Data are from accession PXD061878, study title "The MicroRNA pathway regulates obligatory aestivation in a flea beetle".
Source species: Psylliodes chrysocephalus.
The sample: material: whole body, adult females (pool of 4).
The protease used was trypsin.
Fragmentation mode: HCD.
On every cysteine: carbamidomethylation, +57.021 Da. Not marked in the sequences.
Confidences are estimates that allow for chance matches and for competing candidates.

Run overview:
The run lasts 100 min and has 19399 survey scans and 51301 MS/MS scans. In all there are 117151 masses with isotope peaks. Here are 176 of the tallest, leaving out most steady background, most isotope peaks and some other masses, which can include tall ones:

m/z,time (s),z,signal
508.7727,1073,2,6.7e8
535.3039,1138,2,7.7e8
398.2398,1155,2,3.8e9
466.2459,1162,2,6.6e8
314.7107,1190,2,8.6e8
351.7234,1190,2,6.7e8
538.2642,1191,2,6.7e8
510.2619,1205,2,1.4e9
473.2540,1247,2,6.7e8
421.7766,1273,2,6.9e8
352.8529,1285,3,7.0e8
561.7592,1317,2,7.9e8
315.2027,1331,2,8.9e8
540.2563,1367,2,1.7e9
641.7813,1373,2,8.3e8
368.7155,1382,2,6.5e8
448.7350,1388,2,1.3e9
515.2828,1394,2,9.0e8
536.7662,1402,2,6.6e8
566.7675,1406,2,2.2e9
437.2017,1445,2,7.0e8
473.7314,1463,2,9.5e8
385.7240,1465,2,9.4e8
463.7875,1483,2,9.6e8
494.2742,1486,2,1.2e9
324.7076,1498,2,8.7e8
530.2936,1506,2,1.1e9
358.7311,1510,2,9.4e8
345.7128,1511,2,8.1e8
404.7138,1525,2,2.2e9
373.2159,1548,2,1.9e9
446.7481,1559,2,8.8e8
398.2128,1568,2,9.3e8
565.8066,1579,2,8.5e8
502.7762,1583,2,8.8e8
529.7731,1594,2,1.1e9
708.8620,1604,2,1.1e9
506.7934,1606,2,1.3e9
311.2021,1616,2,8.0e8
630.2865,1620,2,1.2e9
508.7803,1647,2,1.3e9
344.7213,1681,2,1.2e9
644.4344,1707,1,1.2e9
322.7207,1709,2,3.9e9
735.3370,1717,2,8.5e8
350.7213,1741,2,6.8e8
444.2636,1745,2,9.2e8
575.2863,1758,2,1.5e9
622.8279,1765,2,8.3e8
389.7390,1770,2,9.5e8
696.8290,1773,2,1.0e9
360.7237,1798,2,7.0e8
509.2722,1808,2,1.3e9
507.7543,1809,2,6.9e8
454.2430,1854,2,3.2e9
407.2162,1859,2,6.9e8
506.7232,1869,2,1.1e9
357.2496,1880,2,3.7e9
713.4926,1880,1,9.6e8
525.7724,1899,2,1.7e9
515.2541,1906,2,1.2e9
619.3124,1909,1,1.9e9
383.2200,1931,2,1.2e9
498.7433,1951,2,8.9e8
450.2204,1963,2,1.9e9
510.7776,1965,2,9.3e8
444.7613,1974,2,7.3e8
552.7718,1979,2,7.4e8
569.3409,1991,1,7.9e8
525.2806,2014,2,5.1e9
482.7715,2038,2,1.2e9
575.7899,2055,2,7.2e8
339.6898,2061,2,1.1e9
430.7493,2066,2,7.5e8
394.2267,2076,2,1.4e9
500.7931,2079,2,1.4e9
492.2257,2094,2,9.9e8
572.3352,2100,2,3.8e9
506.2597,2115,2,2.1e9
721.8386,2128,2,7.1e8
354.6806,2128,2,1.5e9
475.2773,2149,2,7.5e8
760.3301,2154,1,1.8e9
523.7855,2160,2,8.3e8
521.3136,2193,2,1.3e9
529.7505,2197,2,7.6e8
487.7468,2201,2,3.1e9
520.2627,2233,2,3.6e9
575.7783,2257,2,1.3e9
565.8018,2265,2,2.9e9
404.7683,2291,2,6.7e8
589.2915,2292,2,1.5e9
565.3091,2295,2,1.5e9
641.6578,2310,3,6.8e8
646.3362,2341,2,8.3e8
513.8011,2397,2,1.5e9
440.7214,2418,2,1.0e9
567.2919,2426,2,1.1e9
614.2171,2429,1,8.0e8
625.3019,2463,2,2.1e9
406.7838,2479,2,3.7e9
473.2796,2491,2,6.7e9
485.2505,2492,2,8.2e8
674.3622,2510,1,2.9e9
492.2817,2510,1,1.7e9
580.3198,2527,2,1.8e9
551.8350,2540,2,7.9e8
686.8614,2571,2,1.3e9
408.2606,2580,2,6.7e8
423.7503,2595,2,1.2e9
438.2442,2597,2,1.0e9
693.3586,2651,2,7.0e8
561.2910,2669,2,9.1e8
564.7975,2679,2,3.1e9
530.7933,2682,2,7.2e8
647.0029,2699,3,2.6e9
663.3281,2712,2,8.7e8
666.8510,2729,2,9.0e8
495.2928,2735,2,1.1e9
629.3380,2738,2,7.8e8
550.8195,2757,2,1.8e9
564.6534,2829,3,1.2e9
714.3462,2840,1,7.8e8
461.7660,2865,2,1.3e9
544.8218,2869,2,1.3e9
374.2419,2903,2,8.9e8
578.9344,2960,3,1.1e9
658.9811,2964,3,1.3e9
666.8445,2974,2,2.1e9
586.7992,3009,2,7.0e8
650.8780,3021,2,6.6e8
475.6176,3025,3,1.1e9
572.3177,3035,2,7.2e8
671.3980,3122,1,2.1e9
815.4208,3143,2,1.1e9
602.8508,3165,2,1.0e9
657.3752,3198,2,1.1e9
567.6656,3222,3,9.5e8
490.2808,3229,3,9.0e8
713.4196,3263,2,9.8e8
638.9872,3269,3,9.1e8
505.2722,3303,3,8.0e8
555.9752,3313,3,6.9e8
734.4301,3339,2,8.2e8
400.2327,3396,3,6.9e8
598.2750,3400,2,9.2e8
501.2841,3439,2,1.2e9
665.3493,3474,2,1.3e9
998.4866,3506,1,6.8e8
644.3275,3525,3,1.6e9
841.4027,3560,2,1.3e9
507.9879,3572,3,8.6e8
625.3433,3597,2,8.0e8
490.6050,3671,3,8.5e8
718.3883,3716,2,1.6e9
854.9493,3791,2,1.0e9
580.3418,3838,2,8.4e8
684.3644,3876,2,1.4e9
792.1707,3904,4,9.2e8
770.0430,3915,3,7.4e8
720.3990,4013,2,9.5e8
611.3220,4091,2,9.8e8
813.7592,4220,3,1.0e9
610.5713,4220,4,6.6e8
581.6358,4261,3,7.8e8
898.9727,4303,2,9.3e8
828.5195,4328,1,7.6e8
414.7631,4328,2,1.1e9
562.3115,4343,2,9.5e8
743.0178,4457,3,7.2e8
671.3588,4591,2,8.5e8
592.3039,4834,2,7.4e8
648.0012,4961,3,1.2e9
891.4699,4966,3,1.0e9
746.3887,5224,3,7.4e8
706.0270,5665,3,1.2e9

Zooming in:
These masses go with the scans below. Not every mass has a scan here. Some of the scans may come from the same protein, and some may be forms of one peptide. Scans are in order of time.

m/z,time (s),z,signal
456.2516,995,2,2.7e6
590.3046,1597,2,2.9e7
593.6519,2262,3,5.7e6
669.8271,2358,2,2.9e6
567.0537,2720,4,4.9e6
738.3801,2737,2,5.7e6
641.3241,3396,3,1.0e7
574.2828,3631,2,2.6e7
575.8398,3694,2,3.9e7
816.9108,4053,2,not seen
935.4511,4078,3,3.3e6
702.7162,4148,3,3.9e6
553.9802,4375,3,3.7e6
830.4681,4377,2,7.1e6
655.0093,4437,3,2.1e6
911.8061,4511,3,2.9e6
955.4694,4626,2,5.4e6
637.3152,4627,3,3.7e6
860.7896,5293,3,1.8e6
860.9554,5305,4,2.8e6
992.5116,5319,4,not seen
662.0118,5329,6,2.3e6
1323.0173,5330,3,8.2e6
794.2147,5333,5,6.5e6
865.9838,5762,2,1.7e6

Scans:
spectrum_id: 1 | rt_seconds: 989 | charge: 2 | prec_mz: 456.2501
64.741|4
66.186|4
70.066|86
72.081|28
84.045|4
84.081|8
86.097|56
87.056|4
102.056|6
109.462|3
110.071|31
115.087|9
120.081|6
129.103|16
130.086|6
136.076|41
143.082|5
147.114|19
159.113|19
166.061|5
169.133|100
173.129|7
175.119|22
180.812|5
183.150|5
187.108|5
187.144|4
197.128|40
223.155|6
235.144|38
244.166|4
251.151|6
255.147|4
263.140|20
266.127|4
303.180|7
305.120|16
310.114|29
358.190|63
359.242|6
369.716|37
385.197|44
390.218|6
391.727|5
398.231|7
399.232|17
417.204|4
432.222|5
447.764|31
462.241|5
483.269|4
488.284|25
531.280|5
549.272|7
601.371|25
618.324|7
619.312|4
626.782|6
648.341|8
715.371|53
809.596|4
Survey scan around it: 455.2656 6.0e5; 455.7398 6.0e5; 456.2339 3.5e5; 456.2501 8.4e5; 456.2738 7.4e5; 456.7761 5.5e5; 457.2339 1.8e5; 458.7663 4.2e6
Peak labels: 175.119 y1 +R; 303.180 y2 +Q; 432.222 y3 +E; 531.280 y4 +V; 618.324 y5 +S; 715.371 y6 +P; 358.190 y6^2; 197.128 b2 +PV; 169.133 a2; 70.066 P immonium; 72.081 V immonium; 84.045 E-H2O immonium; 102.056 E immonium
Call: PVPSVEQR
Conf.: 99%
Source protein: Dynein axonemal assembly factor 1 homolog (PSYICH_LOCUS9942, A0A9P0GGC6)

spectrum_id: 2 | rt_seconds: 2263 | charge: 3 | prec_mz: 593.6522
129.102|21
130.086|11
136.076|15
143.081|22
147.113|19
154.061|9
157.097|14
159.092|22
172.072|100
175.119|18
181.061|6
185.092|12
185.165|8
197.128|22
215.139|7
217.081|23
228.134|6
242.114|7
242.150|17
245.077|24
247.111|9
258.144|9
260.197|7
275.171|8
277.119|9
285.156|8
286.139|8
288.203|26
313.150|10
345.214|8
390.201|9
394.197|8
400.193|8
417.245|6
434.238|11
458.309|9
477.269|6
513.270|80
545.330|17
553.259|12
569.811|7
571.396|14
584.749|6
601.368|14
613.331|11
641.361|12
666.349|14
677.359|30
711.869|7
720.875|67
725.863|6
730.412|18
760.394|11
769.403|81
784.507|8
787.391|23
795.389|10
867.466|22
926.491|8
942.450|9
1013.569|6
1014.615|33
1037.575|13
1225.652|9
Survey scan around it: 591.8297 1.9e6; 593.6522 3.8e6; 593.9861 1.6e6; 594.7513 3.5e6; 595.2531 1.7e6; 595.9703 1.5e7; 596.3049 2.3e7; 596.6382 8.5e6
Peak labels: 175.119 y1 +R; 288.203 y2 +L; 417.245 y3 +E; 601.368 y5 +AL; 730.412 y6 +E; 867.466 y7 +H; 434.238 y7^2; 1037.575 y9 +GI; 569.811 y10^2 +T; 1225.652 y11 +S; 613.331 y11^2; 677.359 y13^2 +GA; 720.875 y14^2 +S; 769.403 y15^2 +P; 513.270 y15^3; 143.081 b2 +AA; 242.150 b3 +V; 711.869 y14-H2O^2; 760.394 y15-H2O^2; 242.114 PSG internal; 313.150 PSGA internal
Call: AAVPSGASTGIHEALELR
Conf.: 99%
Source protein: Enolase (PSYICH_LOCUS1962, A0A9P0CL10)

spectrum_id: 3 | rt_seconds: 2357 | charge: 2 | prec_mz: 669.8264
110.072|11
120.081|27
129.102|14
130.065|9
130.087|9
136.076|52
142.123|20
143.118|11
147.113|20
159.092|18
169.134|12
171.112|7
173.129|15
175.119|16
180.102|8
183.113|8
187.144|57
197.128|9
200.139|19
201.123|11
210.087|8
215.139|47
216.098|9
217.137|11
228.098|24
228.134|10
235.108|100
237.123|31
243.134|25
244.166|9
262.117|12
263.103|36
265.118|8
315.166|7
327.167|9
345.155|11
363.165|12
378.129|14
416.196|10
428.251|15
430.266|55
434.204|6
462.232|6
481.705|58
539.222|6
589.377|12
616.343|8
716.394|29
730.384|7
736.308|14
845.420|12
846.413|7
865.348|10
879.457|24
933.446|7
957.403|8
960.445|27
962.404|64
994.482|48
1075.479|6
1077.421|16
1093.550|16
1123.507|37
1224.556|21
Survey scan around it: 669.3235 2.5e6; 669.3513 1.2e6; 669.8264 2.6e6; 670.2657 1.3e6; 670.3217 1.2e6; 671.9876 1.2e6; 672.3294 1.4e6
Peak labels: 175.119 y1 +R; 716.394 y6; 879.457 y7 +Y; 994.482 y8 +D; 1093.550 y9 +V; 228.098 b3-H2O; 327.167 b4-H2O; 136.076 Y immonium
Call: GSTVDYGEELIR
Conf.: 90%
Source protein: Iron-sulfur cluster assembly 2 homolog, mitochondrial (PSYICH_LOCUS15374, A0A9P0DE66)
Probable co-eluting peptide: ITYDDNWPSVK, charge 2, m/z 669.32; its peaks: 147.113 y1; 215.139 b2; 430.266 y4; 616.343 y5; 730.384 y6; 845.420 y7; 960.445 y8; 1123.507 y9; 1224.556 y10

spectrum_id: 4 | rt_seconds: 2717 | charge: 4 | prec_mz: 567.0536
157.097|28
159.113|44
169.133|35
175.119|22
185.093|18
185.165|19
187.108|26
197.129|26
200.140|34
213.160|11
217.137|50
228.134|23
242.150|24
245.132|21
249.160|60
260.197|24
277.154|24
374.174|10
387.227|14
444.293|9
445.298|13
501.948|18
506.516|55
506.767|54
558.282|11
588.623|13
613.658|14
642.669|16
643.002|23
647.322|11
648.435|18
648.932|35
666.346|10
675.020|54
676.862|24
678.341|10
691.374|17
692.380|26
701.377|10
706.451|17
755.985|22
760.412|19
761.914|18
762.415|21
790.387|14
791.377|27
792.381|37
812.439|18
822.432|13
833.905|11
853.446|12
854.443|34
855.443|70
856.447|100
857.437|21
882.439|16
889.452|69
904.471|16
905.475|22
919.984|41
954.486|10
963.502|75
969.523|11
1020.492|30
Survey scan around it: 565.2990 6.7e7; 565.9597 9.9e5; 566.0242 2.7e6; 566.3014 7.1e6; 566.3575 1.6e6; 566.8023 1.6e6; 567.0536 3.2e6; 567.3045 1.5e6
Peak labels: 260.197 y2 +IK; 387.227 y6^2; 676.862 y11^2; 761.914 y13^2 +GI; 812.439 y14^2 +T; 919.984 y17^2 +GAS; 613.658 y17^3; 963.502 y18^2 +S; 642.669 y18^3; 675.020 y19^3 +P; 506.516 y19^4; 242.150 b3 +AAV; 954.486 y18-H2O^2; 506.767 y19^4 13C; 643.002 y18^3 13C; 762.415 y13^2 13C
Call: AAVPSGASTGIHEALELRDEIK isolated at M+1
Conf.: 90%
Source protein: Enolase (PSYICH_LOCUS1962, A0A9P0CL10)

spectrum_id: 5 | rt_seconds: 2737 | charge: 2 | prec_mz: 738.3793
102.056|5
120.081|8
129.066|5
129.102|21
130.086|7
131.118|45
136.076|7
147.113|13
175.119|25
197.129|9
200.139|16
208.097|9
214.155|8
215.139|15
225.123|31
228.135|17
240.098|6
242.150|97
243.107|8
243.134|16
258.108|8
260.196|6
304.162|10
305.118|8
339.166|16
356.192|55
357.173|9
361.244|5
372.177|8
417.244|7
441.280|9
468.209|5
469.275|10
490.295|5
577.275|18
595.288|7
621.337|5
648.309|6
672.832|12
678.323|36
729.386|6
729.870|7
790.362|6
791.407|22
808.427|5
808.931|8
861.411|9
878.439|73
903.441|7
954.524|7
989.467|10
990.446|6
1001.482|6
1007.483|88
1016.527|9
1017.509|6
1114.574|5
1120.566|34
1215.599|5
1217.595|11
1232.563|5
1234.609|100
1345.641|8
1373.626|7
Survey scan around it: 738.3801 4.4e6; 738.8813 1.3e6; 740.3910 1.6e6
Peak labels: 175.119 y1 +R; 304.162 y2 +E; 417.244 y3 +I; 577.275 y4 +C; 678.323 y5 +T; 791.407 y6 +L; 878.439 y7 +S; 1007.483 y8 +E; 1120.566 y9 +L; 1234.609 y10 +N; 242.150 b2 +LQ; 356.192 b3 +N; 469.275 b4 +L; 861.411 y7-NH3; 989.467 y8-H2O; 990.446 y8-NH3; 1345.641 y11-NH3; 672.832 y11-H2O^2; 225.123 b2-NH3; 339.166 b3-NH3; 214.155 a2; 441.280 a4; 729.870 precursor-NH3^2; 197.129 LT-H2O internal; 200.139 NL-CO internal; 215.139 LT internal; 228.135 NL internal; 243.107 QN internal; 243.134 LE internal; 102.056 E immonium
Call: LQNLESLTCIER
Conf.: 99%
Source protein: Dynein axonemal assembly factor 1 homolog (PSYICH_LOCUS9942, A0A9P0GGC6)

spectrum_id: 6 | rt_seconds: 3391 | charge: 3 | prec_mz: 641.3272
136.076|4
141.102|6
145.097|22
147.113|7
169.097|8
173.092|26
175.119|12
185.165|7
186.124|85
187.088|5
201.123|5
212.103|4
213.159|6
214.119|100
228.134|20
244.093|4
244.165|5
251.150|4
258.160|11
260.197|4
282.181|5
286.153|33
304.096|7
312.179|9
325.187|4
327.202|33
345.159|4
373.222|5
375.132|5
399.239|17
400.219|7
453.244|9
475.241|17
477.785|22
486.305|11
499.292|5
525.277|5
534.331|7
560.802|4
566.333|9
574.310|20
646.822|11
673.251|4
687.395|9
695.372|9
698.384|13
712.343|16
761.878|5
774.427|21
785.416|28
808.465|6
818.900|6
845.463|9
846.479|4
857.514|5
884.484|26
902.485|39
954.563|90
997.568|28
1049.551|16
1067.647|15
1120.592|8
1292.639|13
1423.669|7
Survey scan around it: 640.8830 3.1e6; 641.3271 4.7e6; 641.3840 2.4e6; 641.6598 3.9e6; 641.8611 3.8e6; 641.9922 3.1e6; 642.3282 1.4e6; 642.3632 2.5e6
Peak labels: 175.119 y1 +R; 312.179 y2 +H; 475.241 y3 +Y; 574.310 y4 +V; 687.395 y5 +I; 774.427 y6 +S; 845.463 y7 +A; 902.485 y8 +G; 1049.551 y9 +F; 525.277 y9^2; 1120.592 y10 +A; 560.802 y10^2; 1292.639 y12 +GD; 646.822 y12^2; 1423.669 y13 +M; 712.343 y13^2; 761.878 y14^2 +V; 818.900 y15^2 +N; 173.092 b2 +TA; 400.219 b4 +IN; 499.292 b5 +V; 145.097 a2; 244.093 GDA internal; 304.096 MGD internal; 345.159 NVM internal; 375.132 MGDA internal; 136.076 Y immonium
Call: TAINVMGDAFGASIVYHR
Conf.: 99%
Source protein: Amino acid transporter (PSYICH_LOCUS15318, A0A9P0DFJ9)
Probable co-eluting peptide: NVIPNLQIEIK, charge 2, m/z 640.88; its peaks: 147.113 y1; 214.119 b2; 260.197 y2; 327.202 b3; 857.514 y7; 954.563 y8; 1067.647 y9

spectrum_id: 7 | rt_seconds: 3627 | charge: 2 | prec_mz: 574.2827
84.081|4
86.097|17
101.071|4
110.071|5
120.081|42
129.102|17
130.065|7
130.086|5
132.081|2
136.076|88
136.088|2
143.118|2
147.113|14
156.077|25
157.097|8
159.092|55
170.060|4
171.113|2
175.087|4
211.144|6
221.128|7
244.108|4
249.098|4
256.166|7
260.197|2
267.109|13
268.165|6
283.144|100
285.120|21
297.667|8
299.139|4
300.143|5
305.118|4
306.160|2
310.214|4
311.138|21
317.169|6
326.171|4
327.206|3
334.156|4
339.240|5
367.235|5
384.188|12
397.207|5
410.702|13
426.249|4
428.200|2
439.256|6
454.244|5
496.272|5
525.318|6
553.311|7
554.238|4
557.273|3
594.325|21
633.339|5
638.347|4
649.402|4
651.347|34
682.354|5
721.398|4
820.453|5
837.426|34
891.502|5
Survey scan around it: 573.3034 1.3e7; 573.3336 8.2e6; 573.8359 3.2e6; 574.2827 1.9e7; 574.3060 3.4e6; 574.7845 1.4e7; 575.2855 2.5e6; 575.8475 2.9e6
Peak labels: 156.077 y1 +H; 285.120 y2 +E; 384.188 y3 +V; 594.325 y5 +PL; 297.667 y5^2; 651.347 y6 +G; 837.426 y7 +W; 311.138 b2 +YF; 554.238 b4 +WG; 267.109 y2-H2O; 633.339 y6-H2O; 317.169 y6-H2O^2; 283.144 a2; 211.144 PL internal; 244.108 WG internal; 268.165 GPL internal; 306.160 FW-CO internal; 310.214 PLV internal; 334.156 FW internal; 367.235 GPLV internal; 439.256 PLVE internal; 454.244 WGPL internal; 86.097 L/I immonium; 110.071 H immonium; 120.081 F immonium; 136.076 Y immonium; 159.092 W immonium
Call: YFWGPLVEH
Conf.: 99%
Source protein: EF-hand domain-containing protein (PSYICH_LOCUS9286, A0A9P0CZZ4)

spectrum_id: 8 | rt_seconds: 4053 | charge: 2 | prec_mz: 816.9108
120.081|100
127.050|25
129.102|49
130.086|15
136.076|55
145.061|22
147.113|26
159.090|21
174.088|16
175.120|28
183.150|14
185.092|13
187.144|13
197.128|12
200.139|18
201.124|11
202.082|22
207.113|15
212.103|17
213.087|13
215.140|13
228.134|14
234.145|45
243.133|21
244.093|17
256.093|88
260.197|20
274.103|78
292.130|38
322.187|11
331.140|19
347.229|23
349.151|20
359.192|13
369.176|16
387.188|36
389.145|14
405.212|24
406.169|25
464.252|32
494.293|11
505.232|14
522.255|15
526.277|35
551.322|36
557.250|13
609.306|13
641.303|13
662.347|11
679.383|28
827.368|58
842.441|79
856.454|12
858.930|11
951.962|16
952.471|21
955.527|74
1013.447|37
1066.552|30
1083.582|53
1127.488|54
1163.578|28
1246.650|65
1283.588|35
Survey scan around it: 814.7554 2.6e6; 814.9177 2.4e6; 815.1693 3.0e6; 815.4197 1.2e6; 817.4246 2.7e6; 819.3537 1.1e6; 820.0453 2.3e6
Peak labels: 147.113 y1 +K; 234.145 y2 +S; 347.229 y3 +I; 494.293 y4 +F; 551.322 y5 +G; 679.383 y6 +Q; 842.441 y7 +Y; 955.527 y8 +I; 1083.582 y9 +Q; 1246.650 y10 +Y; 145.061 b2 +GS; 274.103 b3 +E; 387.188 b4 +L; 129.102 y1-H2O; 130.086 y1-NH3; 662.347 y6-NH3; 1066.552 y9-NH3; 127.050 b2-H2O; 256.093 b3-H2O; 369.176 b4-H2O; 359.192 a4; 201.124 IS internal; 215.140 EL-CO internal; 243.133 EL internal; 292.130 YQ internal; 349.151 YQG internal; 405.212 LYQ internal; 120.081 F immonium; 136.076 Y immonium
Call: GSELYQIYQGFISK
Conf.: 90%
Source protein: Enolase (PSYICH_LOCUS1962, A0A9P0CL10)

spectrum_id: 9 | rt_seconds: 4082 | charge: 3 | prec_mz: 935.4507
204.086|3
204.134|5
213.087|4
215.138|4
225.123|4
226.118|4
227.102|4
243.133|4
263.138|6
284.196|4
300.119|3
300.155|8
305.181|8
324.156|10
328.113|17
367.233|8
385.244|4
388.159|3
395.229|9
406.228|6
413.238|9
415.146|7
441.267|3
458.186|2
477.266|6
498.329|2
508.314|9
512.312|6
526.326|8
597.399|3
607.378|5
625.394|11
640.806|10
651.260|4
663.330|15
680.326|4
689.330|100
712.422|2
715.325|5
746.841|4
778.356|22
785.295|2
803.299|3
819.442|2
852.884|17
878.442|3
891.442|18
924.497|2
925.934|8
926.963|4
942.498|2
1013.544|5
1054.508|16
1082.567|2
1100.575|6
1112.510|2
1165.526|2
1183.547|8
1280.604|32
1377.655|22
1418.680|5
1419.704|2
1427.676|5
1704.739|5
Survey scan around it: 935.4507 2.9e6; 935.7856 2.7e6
Peak labels: 204.134 y2 +GK; 305.181 y3 +T; 406.228 y4 +T; 477.266 y5 +A; 663.330 y7 +GE; 778.356 y8 +D; 891.442 y9 +I; 1054.508 y10 +Y; 1183.547 y11 +E; 1280.604 y12 +P; 640.806 y12^2; 1377.655 y13 +P; 689.330 y13^2; 746.841 y14^2 +D; 1704.739 y16 +PD; 852.884 y16^2; 243.133 b2 +EL; 300.155 b3 +G; 413.238 b4 +I; 526.326 b5 +L; 625.394 b6 +V; 712.422 b7 +S; 942.498 b9 +TE; 1013.544 b10 +A; 1100.575 b11 +S; 1427.676 b14 +PDD; 1165.526 y11-H2O; 680.326 y13-H2O^2; 225.123 b2-H2O; 395.229 b4-H2O; 508.314 b5-H2O; 607.378 b6-H2O; 924.497 b9-H2O; 1082.567 b11-H2O; 215.138 a2; 385.244 a4; 498.329 a5; 597.399 a6; 213.087 PD internal; 227.102 PE internal; 284.196 LGI internal; 300.119 SPD internal; 324.156 PPE internal; 328.113 PDD internal; 415.146 SPDD internal; 651.260 PDDPPE internal; 715.325 PPEYID internal
Call: ELGILVSTEASPDDPPEYIDGEATTGK
Conf.: 99%
Source protein: Amino acid transporter (PSYICH_LOCUS15318, A0A9P0DFJ9)

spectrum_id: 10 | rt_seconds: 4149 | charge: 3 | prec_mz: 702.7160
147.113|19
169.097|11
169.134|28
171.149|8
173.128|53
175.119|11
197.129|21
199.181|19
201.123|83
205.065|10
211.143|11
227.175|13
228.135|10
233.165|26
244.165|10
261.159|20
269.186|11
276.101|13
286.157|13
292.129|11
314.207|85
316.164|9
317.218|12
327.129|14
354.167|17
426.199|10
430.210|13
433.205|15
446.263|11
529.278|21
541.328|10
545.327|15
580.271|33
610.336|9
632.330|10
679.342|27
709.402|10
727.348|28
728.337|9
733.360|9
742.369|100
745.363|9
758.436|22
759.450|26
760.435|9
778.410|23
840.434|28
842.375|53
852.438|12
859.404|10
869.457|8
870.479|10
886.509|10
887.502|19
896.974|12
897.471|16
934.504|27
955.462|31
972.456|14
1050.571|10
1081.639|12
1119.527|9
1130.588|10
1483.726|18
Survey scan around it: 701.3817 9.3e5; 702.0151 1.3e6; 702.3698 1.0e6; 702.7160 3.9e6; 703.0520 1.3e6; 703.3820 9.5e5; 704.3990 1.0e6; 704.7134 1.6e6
Peak labels: 147.113 y1 +K; 261.159 y2 +N; 727.348 y8; 842.375 y9 +N(+0.98); 955.462 y10 +I; 1483.726 y15; 742.369 y15^2; 840.434 y17^2 +PV; 896.974 y18^2 +L; 201.123 b2 +SL; 314.207 b3 +I; 733.360 y15-H2O^2; 173.128 a2; 169.097 PA internal; 169.134 PV-CO internal; 197.129 PV internal; 199.181 LI-CO internal; 211.143 LP internal; 227.175 LI internal; 316.164 PAF internal; 430.210 PAFN internal; 529.278 PAFNV internal; 897.471 y18^2 13C
Call: SLILPVPAFNVIN(+0.98)GGSHAGNK
Conf.: 85%
Source protein: Enolase (PSYICH_LOCUS1962, A0A9P0CL10)

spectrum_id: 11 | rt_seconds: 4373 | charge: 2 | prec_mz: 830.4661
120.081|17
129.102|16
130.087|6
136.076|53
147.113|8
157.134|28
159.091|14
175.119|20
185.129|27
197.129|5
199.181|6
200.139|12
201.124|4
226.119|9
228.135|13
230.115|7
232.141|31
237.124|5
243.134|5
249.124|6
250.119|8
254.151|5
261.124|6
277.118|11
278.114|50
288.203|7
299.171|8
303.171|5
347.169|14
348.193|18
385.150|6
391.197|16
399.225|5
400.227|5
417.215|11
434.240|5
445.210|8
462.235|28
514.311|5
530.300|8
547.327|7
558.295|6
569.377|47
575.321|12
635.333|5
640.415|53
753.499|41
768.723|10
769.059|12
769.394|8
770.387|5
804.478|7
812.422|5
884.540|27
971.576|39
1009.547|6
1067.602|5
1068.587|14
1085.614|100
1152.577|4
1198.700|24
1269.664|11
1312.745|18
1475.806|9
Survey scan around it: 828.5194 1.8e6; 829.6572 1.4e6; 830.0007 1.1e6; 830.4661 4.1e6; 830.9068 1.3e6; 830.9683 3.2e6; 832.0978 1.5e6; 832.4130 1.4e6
Peak labels: 175.119 y1 +R; 288.203 y2 +L; 569.377 y5 +PAL; 640.415 y6 +A; 753.499 y7 +I; 884.540 y8 +M; 971.576 y9 +S; 1085.614 y10 +N; 1198.700 y11 +I; 1312.745 y12 +N; 1475.806 y13 +Y; 185.129 b2 +AI; 348.193 b3 +Y; 462.235 b4 +N; 575.321 b5 +I; 1067.602 y10-H2O; 1068.587 y10-NH3; 445.210 b4-NH3; 558.295 b5-NH3; 157.134 a2; 434.240 a4; 547.327 a5; 200.139 NI-CO internal; 228.135 NI internal; 250.119 YN-CO internal; 278.114 YN internal; 391.197 IYN internal; 136.076 Y immonium
Call: AIYNINSMIAPALLR
Conf.: 99%
Source protein: Enolase (PSYICH_LOCUS1962, A0A9P0CL10)

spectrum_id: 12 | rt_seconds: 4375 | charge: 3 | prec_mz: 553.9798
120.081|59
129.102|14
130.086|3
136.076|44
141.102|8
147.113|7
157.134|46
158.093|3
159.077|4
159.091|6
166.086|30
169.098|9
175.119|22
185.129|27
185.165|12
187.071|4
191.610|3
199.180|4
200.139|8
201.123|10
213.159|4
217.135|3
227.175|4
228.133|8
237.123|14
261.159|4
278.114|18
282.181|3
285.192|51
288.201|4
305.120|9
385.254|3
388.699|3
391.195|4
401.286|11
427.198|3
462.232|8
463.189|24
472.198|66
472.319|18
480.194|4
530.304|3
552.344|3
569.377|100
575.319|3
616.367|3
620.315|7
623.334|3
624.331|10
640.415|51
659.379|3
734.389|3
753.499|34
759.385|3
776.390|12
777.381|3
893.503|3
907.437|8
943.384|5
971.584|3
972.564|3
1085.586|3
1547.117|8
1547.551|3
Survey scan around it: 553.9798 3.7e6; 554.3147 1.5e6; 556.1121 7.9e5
The same neutral mass as scan 11, at another charge and at about the same time. Shared peaks include that scan's b2, b4, b5, y1, y2, y5, y6 and y7.
Peak labels: 175.119 y1 +R; 288.201 y2 +L; 401.286 y3 +L; 472.319 y4 +A; 569.377 y5 +P; 285.192 y5^2; 640.415 y6 +A; 753.499 y7 +I; 530.304 y14^3; 185.129 b2 +AI; 462.232 b4 +YN; 575.319 b5 +I; 776.390 b7 +NS; 907.437 b8 +M; 158.093 y1-NH3; 552.344 y5-NH3; 157.134 a2; 141.102 AP-CO internal; 169.098 AP internal; 199.180 LL-CO internal; 200.139 NI-CO internal; 227.175 LL internal; 228.133 NI internal; 278.114 YN internal; 282.181 IAP internal; 391.195 IYN internal; 136.076 Y immonium
Call: AIYNINSMIAPALLR
Conf.: 99%
Source protein: Enolase (PSYICH_LOCUS1962, A0A9P0CL10)

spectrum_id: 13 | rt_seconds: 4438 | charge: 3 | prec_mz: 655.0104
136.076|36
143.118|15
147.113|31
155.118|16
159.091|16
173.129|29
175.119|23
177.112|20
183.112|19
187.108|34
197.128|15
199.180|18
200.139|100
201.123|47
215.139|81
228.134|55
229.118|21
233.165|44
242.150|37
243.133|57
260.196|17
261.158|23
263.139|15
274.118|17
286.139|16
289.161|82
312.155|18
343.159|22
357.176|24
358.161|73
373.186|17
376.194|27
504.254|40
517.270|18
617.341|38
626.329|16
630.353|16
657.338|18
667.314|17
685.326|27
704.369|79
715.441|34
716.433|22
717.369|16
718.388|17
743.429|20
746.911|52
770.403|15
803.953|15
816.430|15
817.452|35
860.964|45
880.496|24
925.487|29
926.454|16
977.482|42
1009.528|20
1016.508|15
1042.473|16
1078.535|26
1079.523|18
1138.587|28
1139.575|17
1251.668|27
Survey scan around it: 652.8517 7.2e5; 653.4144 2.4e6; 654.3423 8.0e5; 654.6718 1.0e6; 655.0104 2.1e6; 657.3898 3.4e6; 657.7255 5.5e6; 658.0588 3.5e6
Peak labels: 175.119 y1 +R; 289.161 y2 +N; 376.194 y3 +S; 504.254 y4 +Q; 617.341 y5 +L; 704.369 y6 +S; 817.452 y7 +L; 977.482 y8 +C; 1078.535 y9 +T; 228.134 b2 +NL; 343.159 b3 +D; 770.403 b7; 200.139 a2
Call: NLDTLVNLTCLSLQSNR isolated at M+2
Conf.: 99%
Source protein: Dynein axonemal assembly factor 1 homolog (PSYICH_LOCUS9942, A0A9P0GGC6)

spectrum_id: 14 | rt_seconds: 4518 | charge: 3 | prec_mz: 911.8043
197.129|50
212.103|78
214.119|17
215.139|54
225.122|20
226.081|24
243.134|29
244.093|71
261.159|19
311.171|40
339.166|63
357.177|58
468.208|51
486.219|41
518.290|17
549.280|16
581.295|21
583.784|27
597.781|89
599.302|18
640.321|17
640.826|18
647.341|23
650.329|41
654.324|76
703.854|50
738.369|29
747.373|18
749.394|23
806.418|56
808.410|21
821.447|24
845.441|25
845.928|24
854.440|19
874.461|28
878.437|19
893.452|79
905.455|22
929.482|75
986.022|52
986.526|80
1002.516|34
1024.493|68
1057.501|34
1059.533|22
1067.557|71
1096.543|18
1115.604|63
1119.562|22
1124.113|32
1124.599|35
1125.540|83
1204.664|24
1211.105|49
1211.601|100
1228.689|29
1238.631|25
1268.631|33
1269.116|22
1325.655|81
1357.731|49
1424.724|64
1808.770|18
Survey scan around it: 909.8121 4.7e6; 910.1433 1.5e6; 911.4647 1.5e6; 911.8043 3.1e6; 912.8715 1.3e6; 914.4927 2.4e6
Peak labels: 518.290 y4; 647.341 y5 +E; 874.461 y7 +NL; 1002.516 y8 +Q; 1115.604 y9 +I; 1228.689 y10 +I; 1357.731 y11 +E; 821.447 y14^2 +NGI; 929.482 y16^2 +SE; 986.022 y17^2 +L; 1067.557 y18^2 +Y; 243.134 b2 +EL; 357.177 b3 +N; 486.219 b4 +E; 599.302 b5 +L; 225.122 b2-H2O; 339.166 b3-H2O; 468.208 b4-H2O; 581.295 b5-H2O; 215.139 a2; 986.526 y17^2 13C
Call: ELNELYLSENGIEIIQNLEENKK isolated at M+1
Conf.: 99%
Source protein: Dynein axonemal assembly factor 1 homolog (PSYICH_LOCUS9942, A0A9P0GGC6)

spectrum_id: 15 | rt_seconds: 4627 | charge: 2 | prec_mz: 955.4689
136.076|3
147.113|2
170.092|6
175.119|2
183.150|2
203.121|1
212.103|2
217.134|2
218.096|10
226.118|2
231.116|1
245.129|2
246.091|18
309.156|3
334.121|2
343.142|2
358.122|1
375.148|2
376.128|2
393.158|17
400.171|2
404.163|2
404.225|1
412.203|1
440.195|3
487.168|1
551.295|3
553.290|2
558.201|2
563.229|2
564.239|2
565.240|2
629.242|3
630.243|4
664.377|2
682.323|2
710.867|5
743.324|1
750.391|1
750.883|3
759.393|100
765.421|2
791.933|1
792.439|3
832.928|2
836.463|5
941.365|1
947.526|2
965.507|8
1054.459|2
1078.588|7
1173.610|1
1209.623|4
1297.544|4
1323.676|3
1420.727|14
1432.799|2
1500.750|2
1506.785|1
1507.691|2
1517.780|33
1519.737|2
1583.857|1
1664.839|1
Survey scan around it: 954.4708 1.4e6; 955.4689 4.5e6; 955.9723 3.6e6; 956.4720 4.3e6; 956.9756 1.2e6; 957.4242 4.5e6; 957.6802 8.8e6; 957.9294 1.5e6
Peak labels: 175.119 y1 +R; 404.225 y3 +QT; 551.295 y4 +F; 664.377 y5 +I; 765.421 y6 +T; 836.463 y7 +A; 965.507 y8 +E; 1078.588 y9 +I; 1209.623 y10 +M; 1323.676 y11 +N; 1420.727 y12 +P; 710.867 y12^2; 1517.780 y13 +P; 759.393 y13^2; 1664.839 y14 +F; 832.928 y14^2; 246.091 b2 +NM; 393.158 b3 +F; 1500.750 y13-NH3; 750.391 y13-H2O^2; 750.883 y13-NH3^2; 375.148 b3-H2O; 218.096 a2; 212.103 PN internal; 217.134 FP-CO internal; 245.129 FP internal; 309.156 PPN internal; 343.142 PNM internal; 440.195 PPNM internal; 682.323 PPNMIE internal
Call: NMFPPNMIEATIFQTR
Conf.: 99%
Source protein: Amino acid transporter (PSYICH_LOCUS15318, A0A9P0DFJ9)

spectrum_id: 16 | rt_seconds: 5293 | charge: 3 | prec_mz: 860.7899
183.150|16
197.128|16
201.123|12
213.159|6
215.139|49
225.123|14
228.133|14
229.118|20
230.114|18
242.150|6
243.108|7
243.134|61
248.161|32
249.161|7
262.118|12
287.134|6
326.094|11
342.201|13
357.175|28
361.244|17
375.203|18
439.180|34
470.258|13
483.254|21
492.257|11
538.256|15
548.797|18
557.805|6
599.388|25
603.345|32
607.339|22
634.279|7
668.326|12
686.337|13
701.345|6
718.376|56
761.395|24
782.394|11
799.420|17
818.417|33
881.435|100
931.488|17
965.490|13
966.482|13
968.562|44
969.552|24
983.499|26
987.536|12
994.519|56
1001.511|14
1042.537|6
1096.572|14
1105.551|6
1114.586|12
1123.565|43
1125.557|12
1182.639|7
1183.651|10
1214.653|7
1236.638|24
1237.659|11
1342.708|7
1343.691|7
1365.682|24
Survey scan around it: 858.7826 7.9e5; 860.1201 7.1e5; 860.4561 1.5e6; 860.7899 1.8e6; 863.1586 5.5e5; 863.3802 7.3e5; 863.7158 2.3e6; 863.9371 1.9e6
Peak labels: 248.161 y2 +TK; 361.244 y3 +I; 603.345 y5 +NQ; 718.376 y6 +D; 881.435 y7 +Y; 994.519 y8 +L; 1123.565 y9 +E; 1236.638 y10 +L; 1365.682 y11 +E; 243.134 b2 +IE; 357.175 b3 +N; 470.258 b4 +L; 686.337 b6 +DT; 799.420 b7 +L; 1001.511 b9 +TT; 1114.586 b10 +L; 1342.708 b12 +VE; 701.345 y6-NH3; 1105.551 y9-H2O; 225.123 b2-H2O; 668.326 b6-H2O; 782.394 b7-NH3; 983.499 b9-H2O; 1096.572 b10-H2O; 215.139 a2; 201.123 LD-CO internal; 213.159 LV internal; 228.133 NL internal; 229.118 LD internal; 242.150 QI internal; 243.108 NQ internal; 342.201 LVE internal
Call: IENLDTLTTLVELELYDNQITK isolated at M+2
Conf.: 99%
Source protein: Dynein axonemal assembly factor 1 homolog (PSYICH_LOCUS9942, A0A9P0GGC6)

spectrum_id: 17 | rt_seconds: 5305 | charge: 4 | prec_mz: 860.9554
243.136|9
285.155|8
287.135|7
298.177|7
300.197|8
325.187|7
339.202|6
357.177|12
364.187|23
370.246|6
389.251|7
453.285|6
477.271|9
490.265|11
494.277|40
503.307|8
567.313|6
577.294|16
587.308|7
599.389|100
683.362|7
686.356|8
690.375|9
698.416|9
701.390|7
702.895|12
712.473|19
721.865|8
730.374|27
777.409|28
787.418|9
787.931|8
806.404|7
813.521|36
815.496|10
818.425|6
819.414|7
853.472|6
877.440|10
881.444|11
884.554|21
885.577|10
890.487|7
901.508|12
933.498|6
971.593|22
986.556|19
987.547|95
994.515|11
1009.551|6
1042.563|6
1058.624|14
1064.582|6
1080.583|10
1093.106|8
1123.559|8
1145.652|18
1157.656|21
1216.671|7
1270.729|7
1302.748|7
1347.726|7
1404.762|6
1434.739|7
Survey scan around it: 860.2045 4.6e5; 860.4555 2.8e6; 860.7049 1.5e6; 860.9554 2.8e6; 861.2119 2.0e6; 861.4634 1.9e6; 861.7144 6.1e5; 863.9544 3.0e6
Peak labels: 389.251 y3 +TIR; 599.389 y5 +PL; 300.197 y5^2; 712.473 y6 +L; 813.521 y7 +T; 884.554 y8 +A; 971.593 y9 +S; 1058.624 y10 +S; 1145.652 y11 +S; 933.498 y18^2; 453.285 b4; 701.390 b6 +TF; 1042.563 b9 +INN; 587.308 b10^2 +M; 730.374 b13^2 +SQA; 1080.583 y21-H2O^2; 721.865 b13-NH3^2; 994.515 b18-NH3^2; 287.135 SQA internal; 325.187 NPI internal
Call: KNPITFINNMSQAIITAFGCASSSATLPLTIR isolated at M+3
Conf.: 90%
Source protein: Amino acid transporter (PSYICH_LOCUS15318, A0A9P0DFJ9)

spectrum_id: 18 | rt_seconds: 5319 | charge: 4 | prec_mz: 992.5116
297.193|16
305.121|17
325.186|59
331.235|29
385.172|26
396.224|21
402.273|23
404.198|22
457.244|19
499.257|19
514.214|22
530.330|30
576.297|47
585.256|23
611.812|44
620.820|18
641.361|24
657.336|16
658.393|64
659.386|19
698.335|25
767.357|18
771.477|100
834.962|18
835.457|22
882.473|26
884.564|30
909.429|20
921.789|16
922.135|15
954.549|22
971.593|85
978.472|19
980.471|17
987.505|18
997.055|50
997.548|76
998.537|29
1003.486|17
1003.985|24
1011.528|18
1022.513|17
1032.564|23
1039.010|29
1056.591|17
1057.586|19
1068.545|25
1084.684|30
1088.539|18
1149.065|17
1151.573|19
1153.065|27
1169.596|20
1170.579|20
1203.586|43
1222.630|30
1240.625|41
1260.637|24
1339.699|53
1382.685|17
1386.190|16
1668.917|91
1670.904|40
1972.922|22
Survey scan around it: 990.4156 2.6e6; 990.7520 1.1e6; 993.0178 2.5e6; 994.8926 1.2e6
Peak labels: 331.235 y3 +IAK; 402.273 y4 +A; 530.330 y5 +Q; 658.393 y6 +Q; 771.477 y7 +I; 884.564 y8 +L; 971.593 y9 +S; 1084.684 y10 +L; 1668.917 y16; 834.962 y16^2; 997.055 y19^2 +PNI; 1032.564 y20^2 +A; 882.473 b8; 499.257 b9^2 +D; 1068.545 b10 +A; 1169.596 b11 +T; 1240.625 b12 +A; 620.820 b12^2; 1339.699 b13 +V; 1972.922 b20; 1149.065 b23^2 +PNI; 641.361 y6-NH3; 954.549 y9-NH3; 980.471 b9-NH3; 1151.573 b11-H2O; 576.297 b11-H2O^2; 1222.630 b12-H2O; 611.812 b12-H2O^2; 978.472 b20-NH3^2; 987.505 precursor-H2O^4; 325.186 PNI internal; 385.172 PSAE internal; 396.224 APNI internal; 514.214 PSAEE internal; 585.256 PSAEEA internal; 835.457 y16^2 13C; 997.548 y19^2 13C
Call: VIHTNFGLDATAVGDEGGFAPNIPSAEEALSLIQQAIAK isolated at M+2
Conf.: 85%
Source protein: Enolase (PSYICH_LOCUS1962, A0A9P0CL10)

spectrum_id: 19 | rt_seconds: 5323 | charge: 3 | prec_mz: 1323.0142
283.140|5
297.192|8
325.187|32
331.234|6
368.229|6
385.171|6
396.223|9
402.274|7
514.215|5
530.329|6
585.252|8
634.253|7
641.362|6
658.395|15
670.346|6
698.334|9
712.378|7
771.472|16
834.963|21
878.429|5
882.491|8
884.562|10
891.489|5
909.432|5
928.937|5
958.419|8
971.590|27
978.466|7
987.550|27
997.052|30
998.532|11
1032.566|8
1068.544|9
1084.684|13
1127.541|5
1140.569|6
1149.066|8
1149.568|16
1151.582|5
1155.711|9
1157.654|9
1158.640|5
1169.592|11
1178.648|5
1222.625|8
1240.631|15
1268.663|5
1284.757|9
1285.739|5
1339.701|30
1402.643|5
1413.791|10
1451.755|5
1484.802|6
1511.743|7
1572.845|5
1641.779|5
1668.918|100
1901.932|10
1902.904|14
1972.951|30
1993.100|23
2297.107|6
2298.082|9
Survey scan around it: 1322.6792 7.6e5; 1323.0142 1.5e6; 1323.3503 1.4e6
Peak labels: 331.234 y3 +IAK; 402.274 y4 +A; 530.329 y5 +Q; 658.395 y6 +Q; 771.472 y7 +I; 884.562 y8 +L; 971.590 y9 +S; 1084.684 y10 +L; 1155.711 y11 +A; 1284.757 y12 +E; 1413.791 y13 +E; 1668.918 y16 +PSA; 834.963 y16^2; 891.489 y17^2 +I; 1993.100 y19 +PN; 997.052 y19^2; 1032.566 y20^2 +A; 712.378 b6; 882.491 b8 +GL; 1068.544 b10 +DA; 1169.592 b11 +T; 1240.631 b12 +A; 1339.701 b13 +V; 670.346 b13^2; 1511.743 b15 +GD; 1901.932 b19; 1972.951 b20 +A; 2297.107 b23 +PNI; 1149.066 b23^2; 641.362 y6-NH3; 1151.582 b11-H2O; 1222.625 b12-H2O; 978.466 b20-NH3^2; 1140.569 b23-NH3^2; 283.140 APN internal; 325.187 PNI internal; 385.171 PSAE internal; 396.223 APNI internal; 514.215 PSAEE internal; 585.252 PSAEEA internal; 1149.568 b23^2 13C
Call: VIHTNFGLDATAVGDEGGFAPNIPSAEEALSLIQQAIAK isolated at M+2
Conf.: 99%
Source protein: Enolase (PSYICH_LOCUS1962, A0A9P0CL10)

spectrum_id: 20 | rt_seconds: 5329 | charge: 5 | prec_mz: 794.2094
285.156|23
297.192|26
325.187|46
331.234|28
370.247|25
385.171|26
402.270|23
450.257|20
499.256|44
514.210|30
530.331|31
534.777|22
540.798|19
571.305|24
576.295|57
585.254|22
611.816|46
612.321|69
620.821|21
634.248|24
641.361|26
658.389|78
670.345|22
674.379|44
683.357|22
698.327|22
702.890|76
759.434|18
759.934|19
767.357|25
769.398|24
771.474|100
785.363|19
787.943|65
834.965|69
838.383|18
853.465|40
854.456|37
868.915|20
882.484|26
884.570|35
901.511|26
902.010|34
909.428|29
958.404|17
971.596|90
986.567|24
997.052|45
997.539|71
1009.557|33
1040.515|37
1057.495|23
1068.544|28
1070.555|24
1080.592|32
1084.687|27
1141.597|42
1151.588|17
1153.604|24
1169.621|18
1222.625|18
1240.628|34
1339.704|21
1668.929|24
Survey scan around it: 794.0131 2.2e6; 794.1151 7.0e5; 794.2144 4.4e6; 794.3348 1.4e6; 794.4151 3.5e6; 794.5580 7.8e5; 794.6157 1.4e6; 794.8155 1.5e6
Peak labels: 331.234 y3 +IAK; 402.270 y4 +A; 530.331 y5 +Q; 658.389 y6 +Q; 771.474 y7 +I; 884.570 y8 +L; 971.596 y9 +S; 1084.687 y10 +L; 1668.929 y16; 834.965 y16^2; 997.539 y19^2 +PN(+0.98)I; 769.398 b7; 882.484 b8 +L; 499.256 b9^2 +D; 1068.544 b10 +A; 534.777 b10^2; 1240.628 b12 +TA; 620.821 b12^2; 1339.704 b13 +V; 670.345 b13^2; 641.361 y6-NH3; 1151.588 b11-H2O; 576.295 b11-H2O^2; 1222.625 b12-H2O; 611.816 b12-H2O^2; 868.915 b18-H2O^2; 385.171 PSAE internal; 585.254 PSAEEA internal; 612.321 b12-H2O^2 13C
Call: VIHTNFGLDATAVGDEGGFAPN(+0.98)IPSAEEALSLIQQAIAK isolated at M+1
Conf.: 55%
Also possible: VIHTNFGLDATAVGDEGGFAPNIPSAEEALSLIQQAIAK isolated at M+2 - 30%
Source protein: Enolase (PSYICH_LOCUS1962, A0A9P0CL10)

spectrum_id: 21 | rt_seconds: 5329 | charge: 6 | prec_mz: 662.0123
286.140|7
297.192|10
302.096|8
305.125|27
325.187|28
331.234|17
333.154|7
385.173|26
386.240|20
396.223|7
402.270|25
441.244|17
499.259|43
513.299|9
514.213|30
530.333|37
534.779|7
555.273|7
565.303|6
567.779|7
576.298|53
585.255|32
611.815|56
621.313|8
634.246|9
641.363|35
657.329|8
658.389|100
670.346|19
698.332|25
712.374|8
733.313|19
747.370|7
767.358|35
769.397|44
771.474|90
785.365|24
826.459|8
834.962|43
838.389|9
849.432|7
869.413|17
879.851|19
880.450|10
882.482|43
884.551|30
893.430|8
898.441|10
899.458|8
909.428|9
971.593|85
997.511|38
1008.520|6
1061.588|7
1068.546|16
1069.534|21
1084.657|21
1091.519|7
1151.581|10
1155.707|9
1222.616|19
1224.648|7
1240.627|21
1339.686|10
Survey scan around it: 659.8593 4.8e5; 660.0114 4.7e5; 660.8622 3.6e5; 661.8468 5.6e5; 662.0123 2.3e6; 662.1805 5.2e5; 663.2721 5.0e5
Peak labels: 331.234 y3 +IAK; 402.270 y4 +A; 530.333 y5 +Q; 658.389 y6 +Q; 771.474 y7 +I; 386.240 y7^2; 884.551 y8 +L; 971.593 y9 +S; 1084.657 y10 +L; 1155.707 y11 +A; 834.962 y16^2; 565.303 b5; 712.374 b6 +F; 769.397 b7 +G; 882.482 b8 +L; 997.511 b9 +D; 499.259 b9^2; 1068.546 b10 +A; 534.779 b10^2; 1240.627 b12 +TA; 1339.686 b13 +V; 670.346 b13^2; 513.299 y5-NH3; 641.363 y6-NH3; 826.459 y16-NH3^2; 1151.581 b11-H2O; 576.298 b11-H2O^2; 1222.616 b12-H2O; 611.815 b12-H2O^2; 747.370 b15-H2O^2; 869.413 b18-NH3^2; 286.140 GLD internal; 302.096 GDE internal; 325.187 PNI internal; 333.154 GGFA internal; 385.173 PSAE internal; 396.223 APNI internal; 441.244 IQQA internal; 514.213 PSAEE internal; 585.255 PSAEEA internal
Call: VIHTNFGLDATAVGDEGGFAPNIPSAEEALSLIQQAIAK isolated at M+2
Conf.: 85%
Source protein: Enolase (PSYICH_LOCUS1962, A0A9P0CL10)

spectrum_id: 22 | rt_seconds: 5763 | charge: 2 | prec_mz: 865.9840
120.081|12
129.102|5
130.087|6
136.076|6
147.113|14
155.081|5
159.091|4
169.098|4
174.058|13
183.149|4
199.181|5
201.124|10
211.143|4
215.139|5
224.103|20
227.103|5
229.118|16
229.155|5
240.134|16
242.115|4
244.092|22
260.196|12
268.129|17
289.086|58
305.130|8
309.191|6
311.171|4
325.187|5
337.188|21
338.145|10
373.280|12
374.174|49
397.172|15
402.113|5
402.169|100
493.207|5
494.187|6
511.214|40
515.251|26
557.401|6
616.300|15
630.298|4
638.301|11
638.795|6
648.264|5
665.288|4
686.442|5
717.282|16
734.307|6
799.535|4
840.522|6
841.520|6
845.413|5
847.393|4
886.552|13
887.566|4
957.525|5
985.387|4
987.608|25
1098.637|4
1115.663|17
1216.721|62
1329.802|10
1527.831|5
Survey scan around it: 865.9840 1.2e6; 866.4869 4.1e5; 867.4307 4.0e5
Peak labels: 147.113 y1 +K; 260.196 y2 +L; 373.280 y3 +L; 557.401 y5 +AL; 686.442 y6 +E; 799.535 y7 +L; 886.552 y8 +S; 987.608 y9 +T; 1115.663 y10 +Q; 1216.721 y11 +T; 1329.802 y12 +I; 174.058 b1 +(+42.01)-M; 289.086 b2 +D; 402.169 b3 +L; 515.251 b4 +I; 616.300 b5 +T; 845.413 b7 +QT; 129.102 y1-H2O; 130.087 y1-NH3; 1098.637 y10-NH3; 374.174 a3; 201.124 SL internal; 215.139 IT internal; 229.118 DL internal
Call: (+42.01)-MDLITQTSLEALLLK
Conf.: 99%
Source protein: ADP-ribosylation factor-binding protein GGA1 (PSYICH_LOCUS3731, A0A9P0G9B4)

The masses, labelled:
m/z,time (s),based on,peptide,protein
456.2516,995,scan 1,PVPSVEQR,Dynein axonemal assembly factor 1 homolog (A0A9P0GGC6)
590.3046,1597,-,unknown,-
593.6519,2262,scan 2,AAVPSGASTGIHEALELR,Enolase (A0A9P0CL10)
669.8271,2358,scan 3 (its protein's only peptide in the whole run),GSTVDYGEELIR,"Iron-sulfur cluster assembly 2 homolog, mitochondrial (A0A9P0DE66) (rests on one peptide)"
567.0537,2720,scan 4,AAVPSGASTGIHEALELRDEIK isolated at M+1,Enolase (A0A9P0CL10)
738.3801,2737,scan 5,LQNLESLTCIER,Dynein axonemal assembly factor 1 homolog (A0A9P0GGC6)
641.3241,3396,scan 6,TAINVMGDAFGASIVYHR,Amino acid transporter (A0A9P0DFJ9)
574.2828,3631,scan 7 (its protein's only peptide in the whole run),YFWGPLVEH,EF-hand domain-containing protein (A0A9P0CZZ4) (rests on one peptide)
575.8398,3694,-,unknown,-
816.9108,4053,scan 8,GSELYQIYQGFISK,Enolase (A0A9P0CL10)
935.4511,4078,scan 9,ELGILVSTEASPDDPPEYIDGEATTGK,Amino acid transporter (A0A9P0DFJ9)
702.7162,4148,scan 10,SLILPVPAFNVIN(+0.98)GGSHAGNK,Enolase (A0A9P0CL10)
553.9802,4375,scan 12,AIYNINSMIAPALLR,Enolase (A0A9P0CL10)
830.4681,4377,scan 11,AIYNINSMIAPALLR,Enolase (A0A9P0CL10)
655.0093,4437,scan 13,NLDTLVNLTCLSLQSNR isolated at M+2,Dynein axonemal assembly factor 1 homolog (A0A9P0GGC6)
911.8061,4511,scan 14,ELNELYLSENGIEIIQNLEENKK isolated at M+1,Dynein axonemal assembly factor 1 homolog (A0A9P0GGC6)
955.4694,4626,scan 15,NMFPPNMIEATIFQTR,Amino acid transporter (A0A9P0DFJ9)
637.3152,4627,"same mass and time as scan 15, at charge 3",NMFPPNMIEATIFQTR,Amino acid transporter (A0A9P0DFJ9)
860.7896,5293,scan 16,IENLDTLTTLVELELYDNQITK isolated at M+2,Dynein axonemal assembly factor 1 homolog (A0A9P0GGC6)
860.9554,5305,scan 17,KNPITFINNMSQAIITAFGCASSSATLPLTIR isolated at M+3,Amino acid transporter (A0A9P0DFJ9)
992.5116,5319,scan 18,VIHTNFGLDATAVGDEGGFAPNIPSAEEALSLIQQAIAK isolated at M+2,Enolase (A0A9P0CL10)
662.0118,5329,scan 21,VIHTNFGLDATAVGDEGGFAPNIPSAEEALSLIQQAIAK isolated at M+2,Enolase (A0A9P0CL10)
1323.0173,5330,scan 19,VIHTNFGLDATAVGDEGGFAPNIPSAEEALSLIQQAIAK isolated at M+2,Enolase (A0A9P0CL10)
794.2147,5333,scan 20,VIHTNFGLDATAVGDEGGFAPN(+0.98)IPSAEEALSLIQQAIAK isolated at M+1 (uncertain),Enolase (A0A9P0CL10)
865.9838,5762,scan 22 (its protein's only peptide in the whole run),(+42.01)-MDLITQTSLEALLLK,ADP-ribosylation factor-binding protein GGA1 (A0A9P0G9B4) (rests on one peptide)

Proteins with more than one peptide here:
- Scans 1, 5, 13, 14 and 16: 5 peptides of Dynein axonemal assembly factor 1 homolog (PSYICH_LOCUS9942, A0A9P0GGC6). These scans cover residues 2-9, 60-71, 82-103, 194-210 and 222-244 of its 328 residues.
- Scans 2, 4, 8, 10, 11, 12, 18, 19, 20 and 21: 6 peptides of Enolase (PSYICH_LOCUS1962, A0A9P0CL10). These scans cover residues 44-65, 76-90, 153-173, 206-244 and 285-298 of its 444 residues.
- Scans 6, 9, 15 and 17: 4 peptides of Amino acid transporter (PSYICH_LOCUS15318, A0A9P0DFJ9). These scans cover residues 161-176, 305-336, 442-459 and 463-489 of its 501 residues.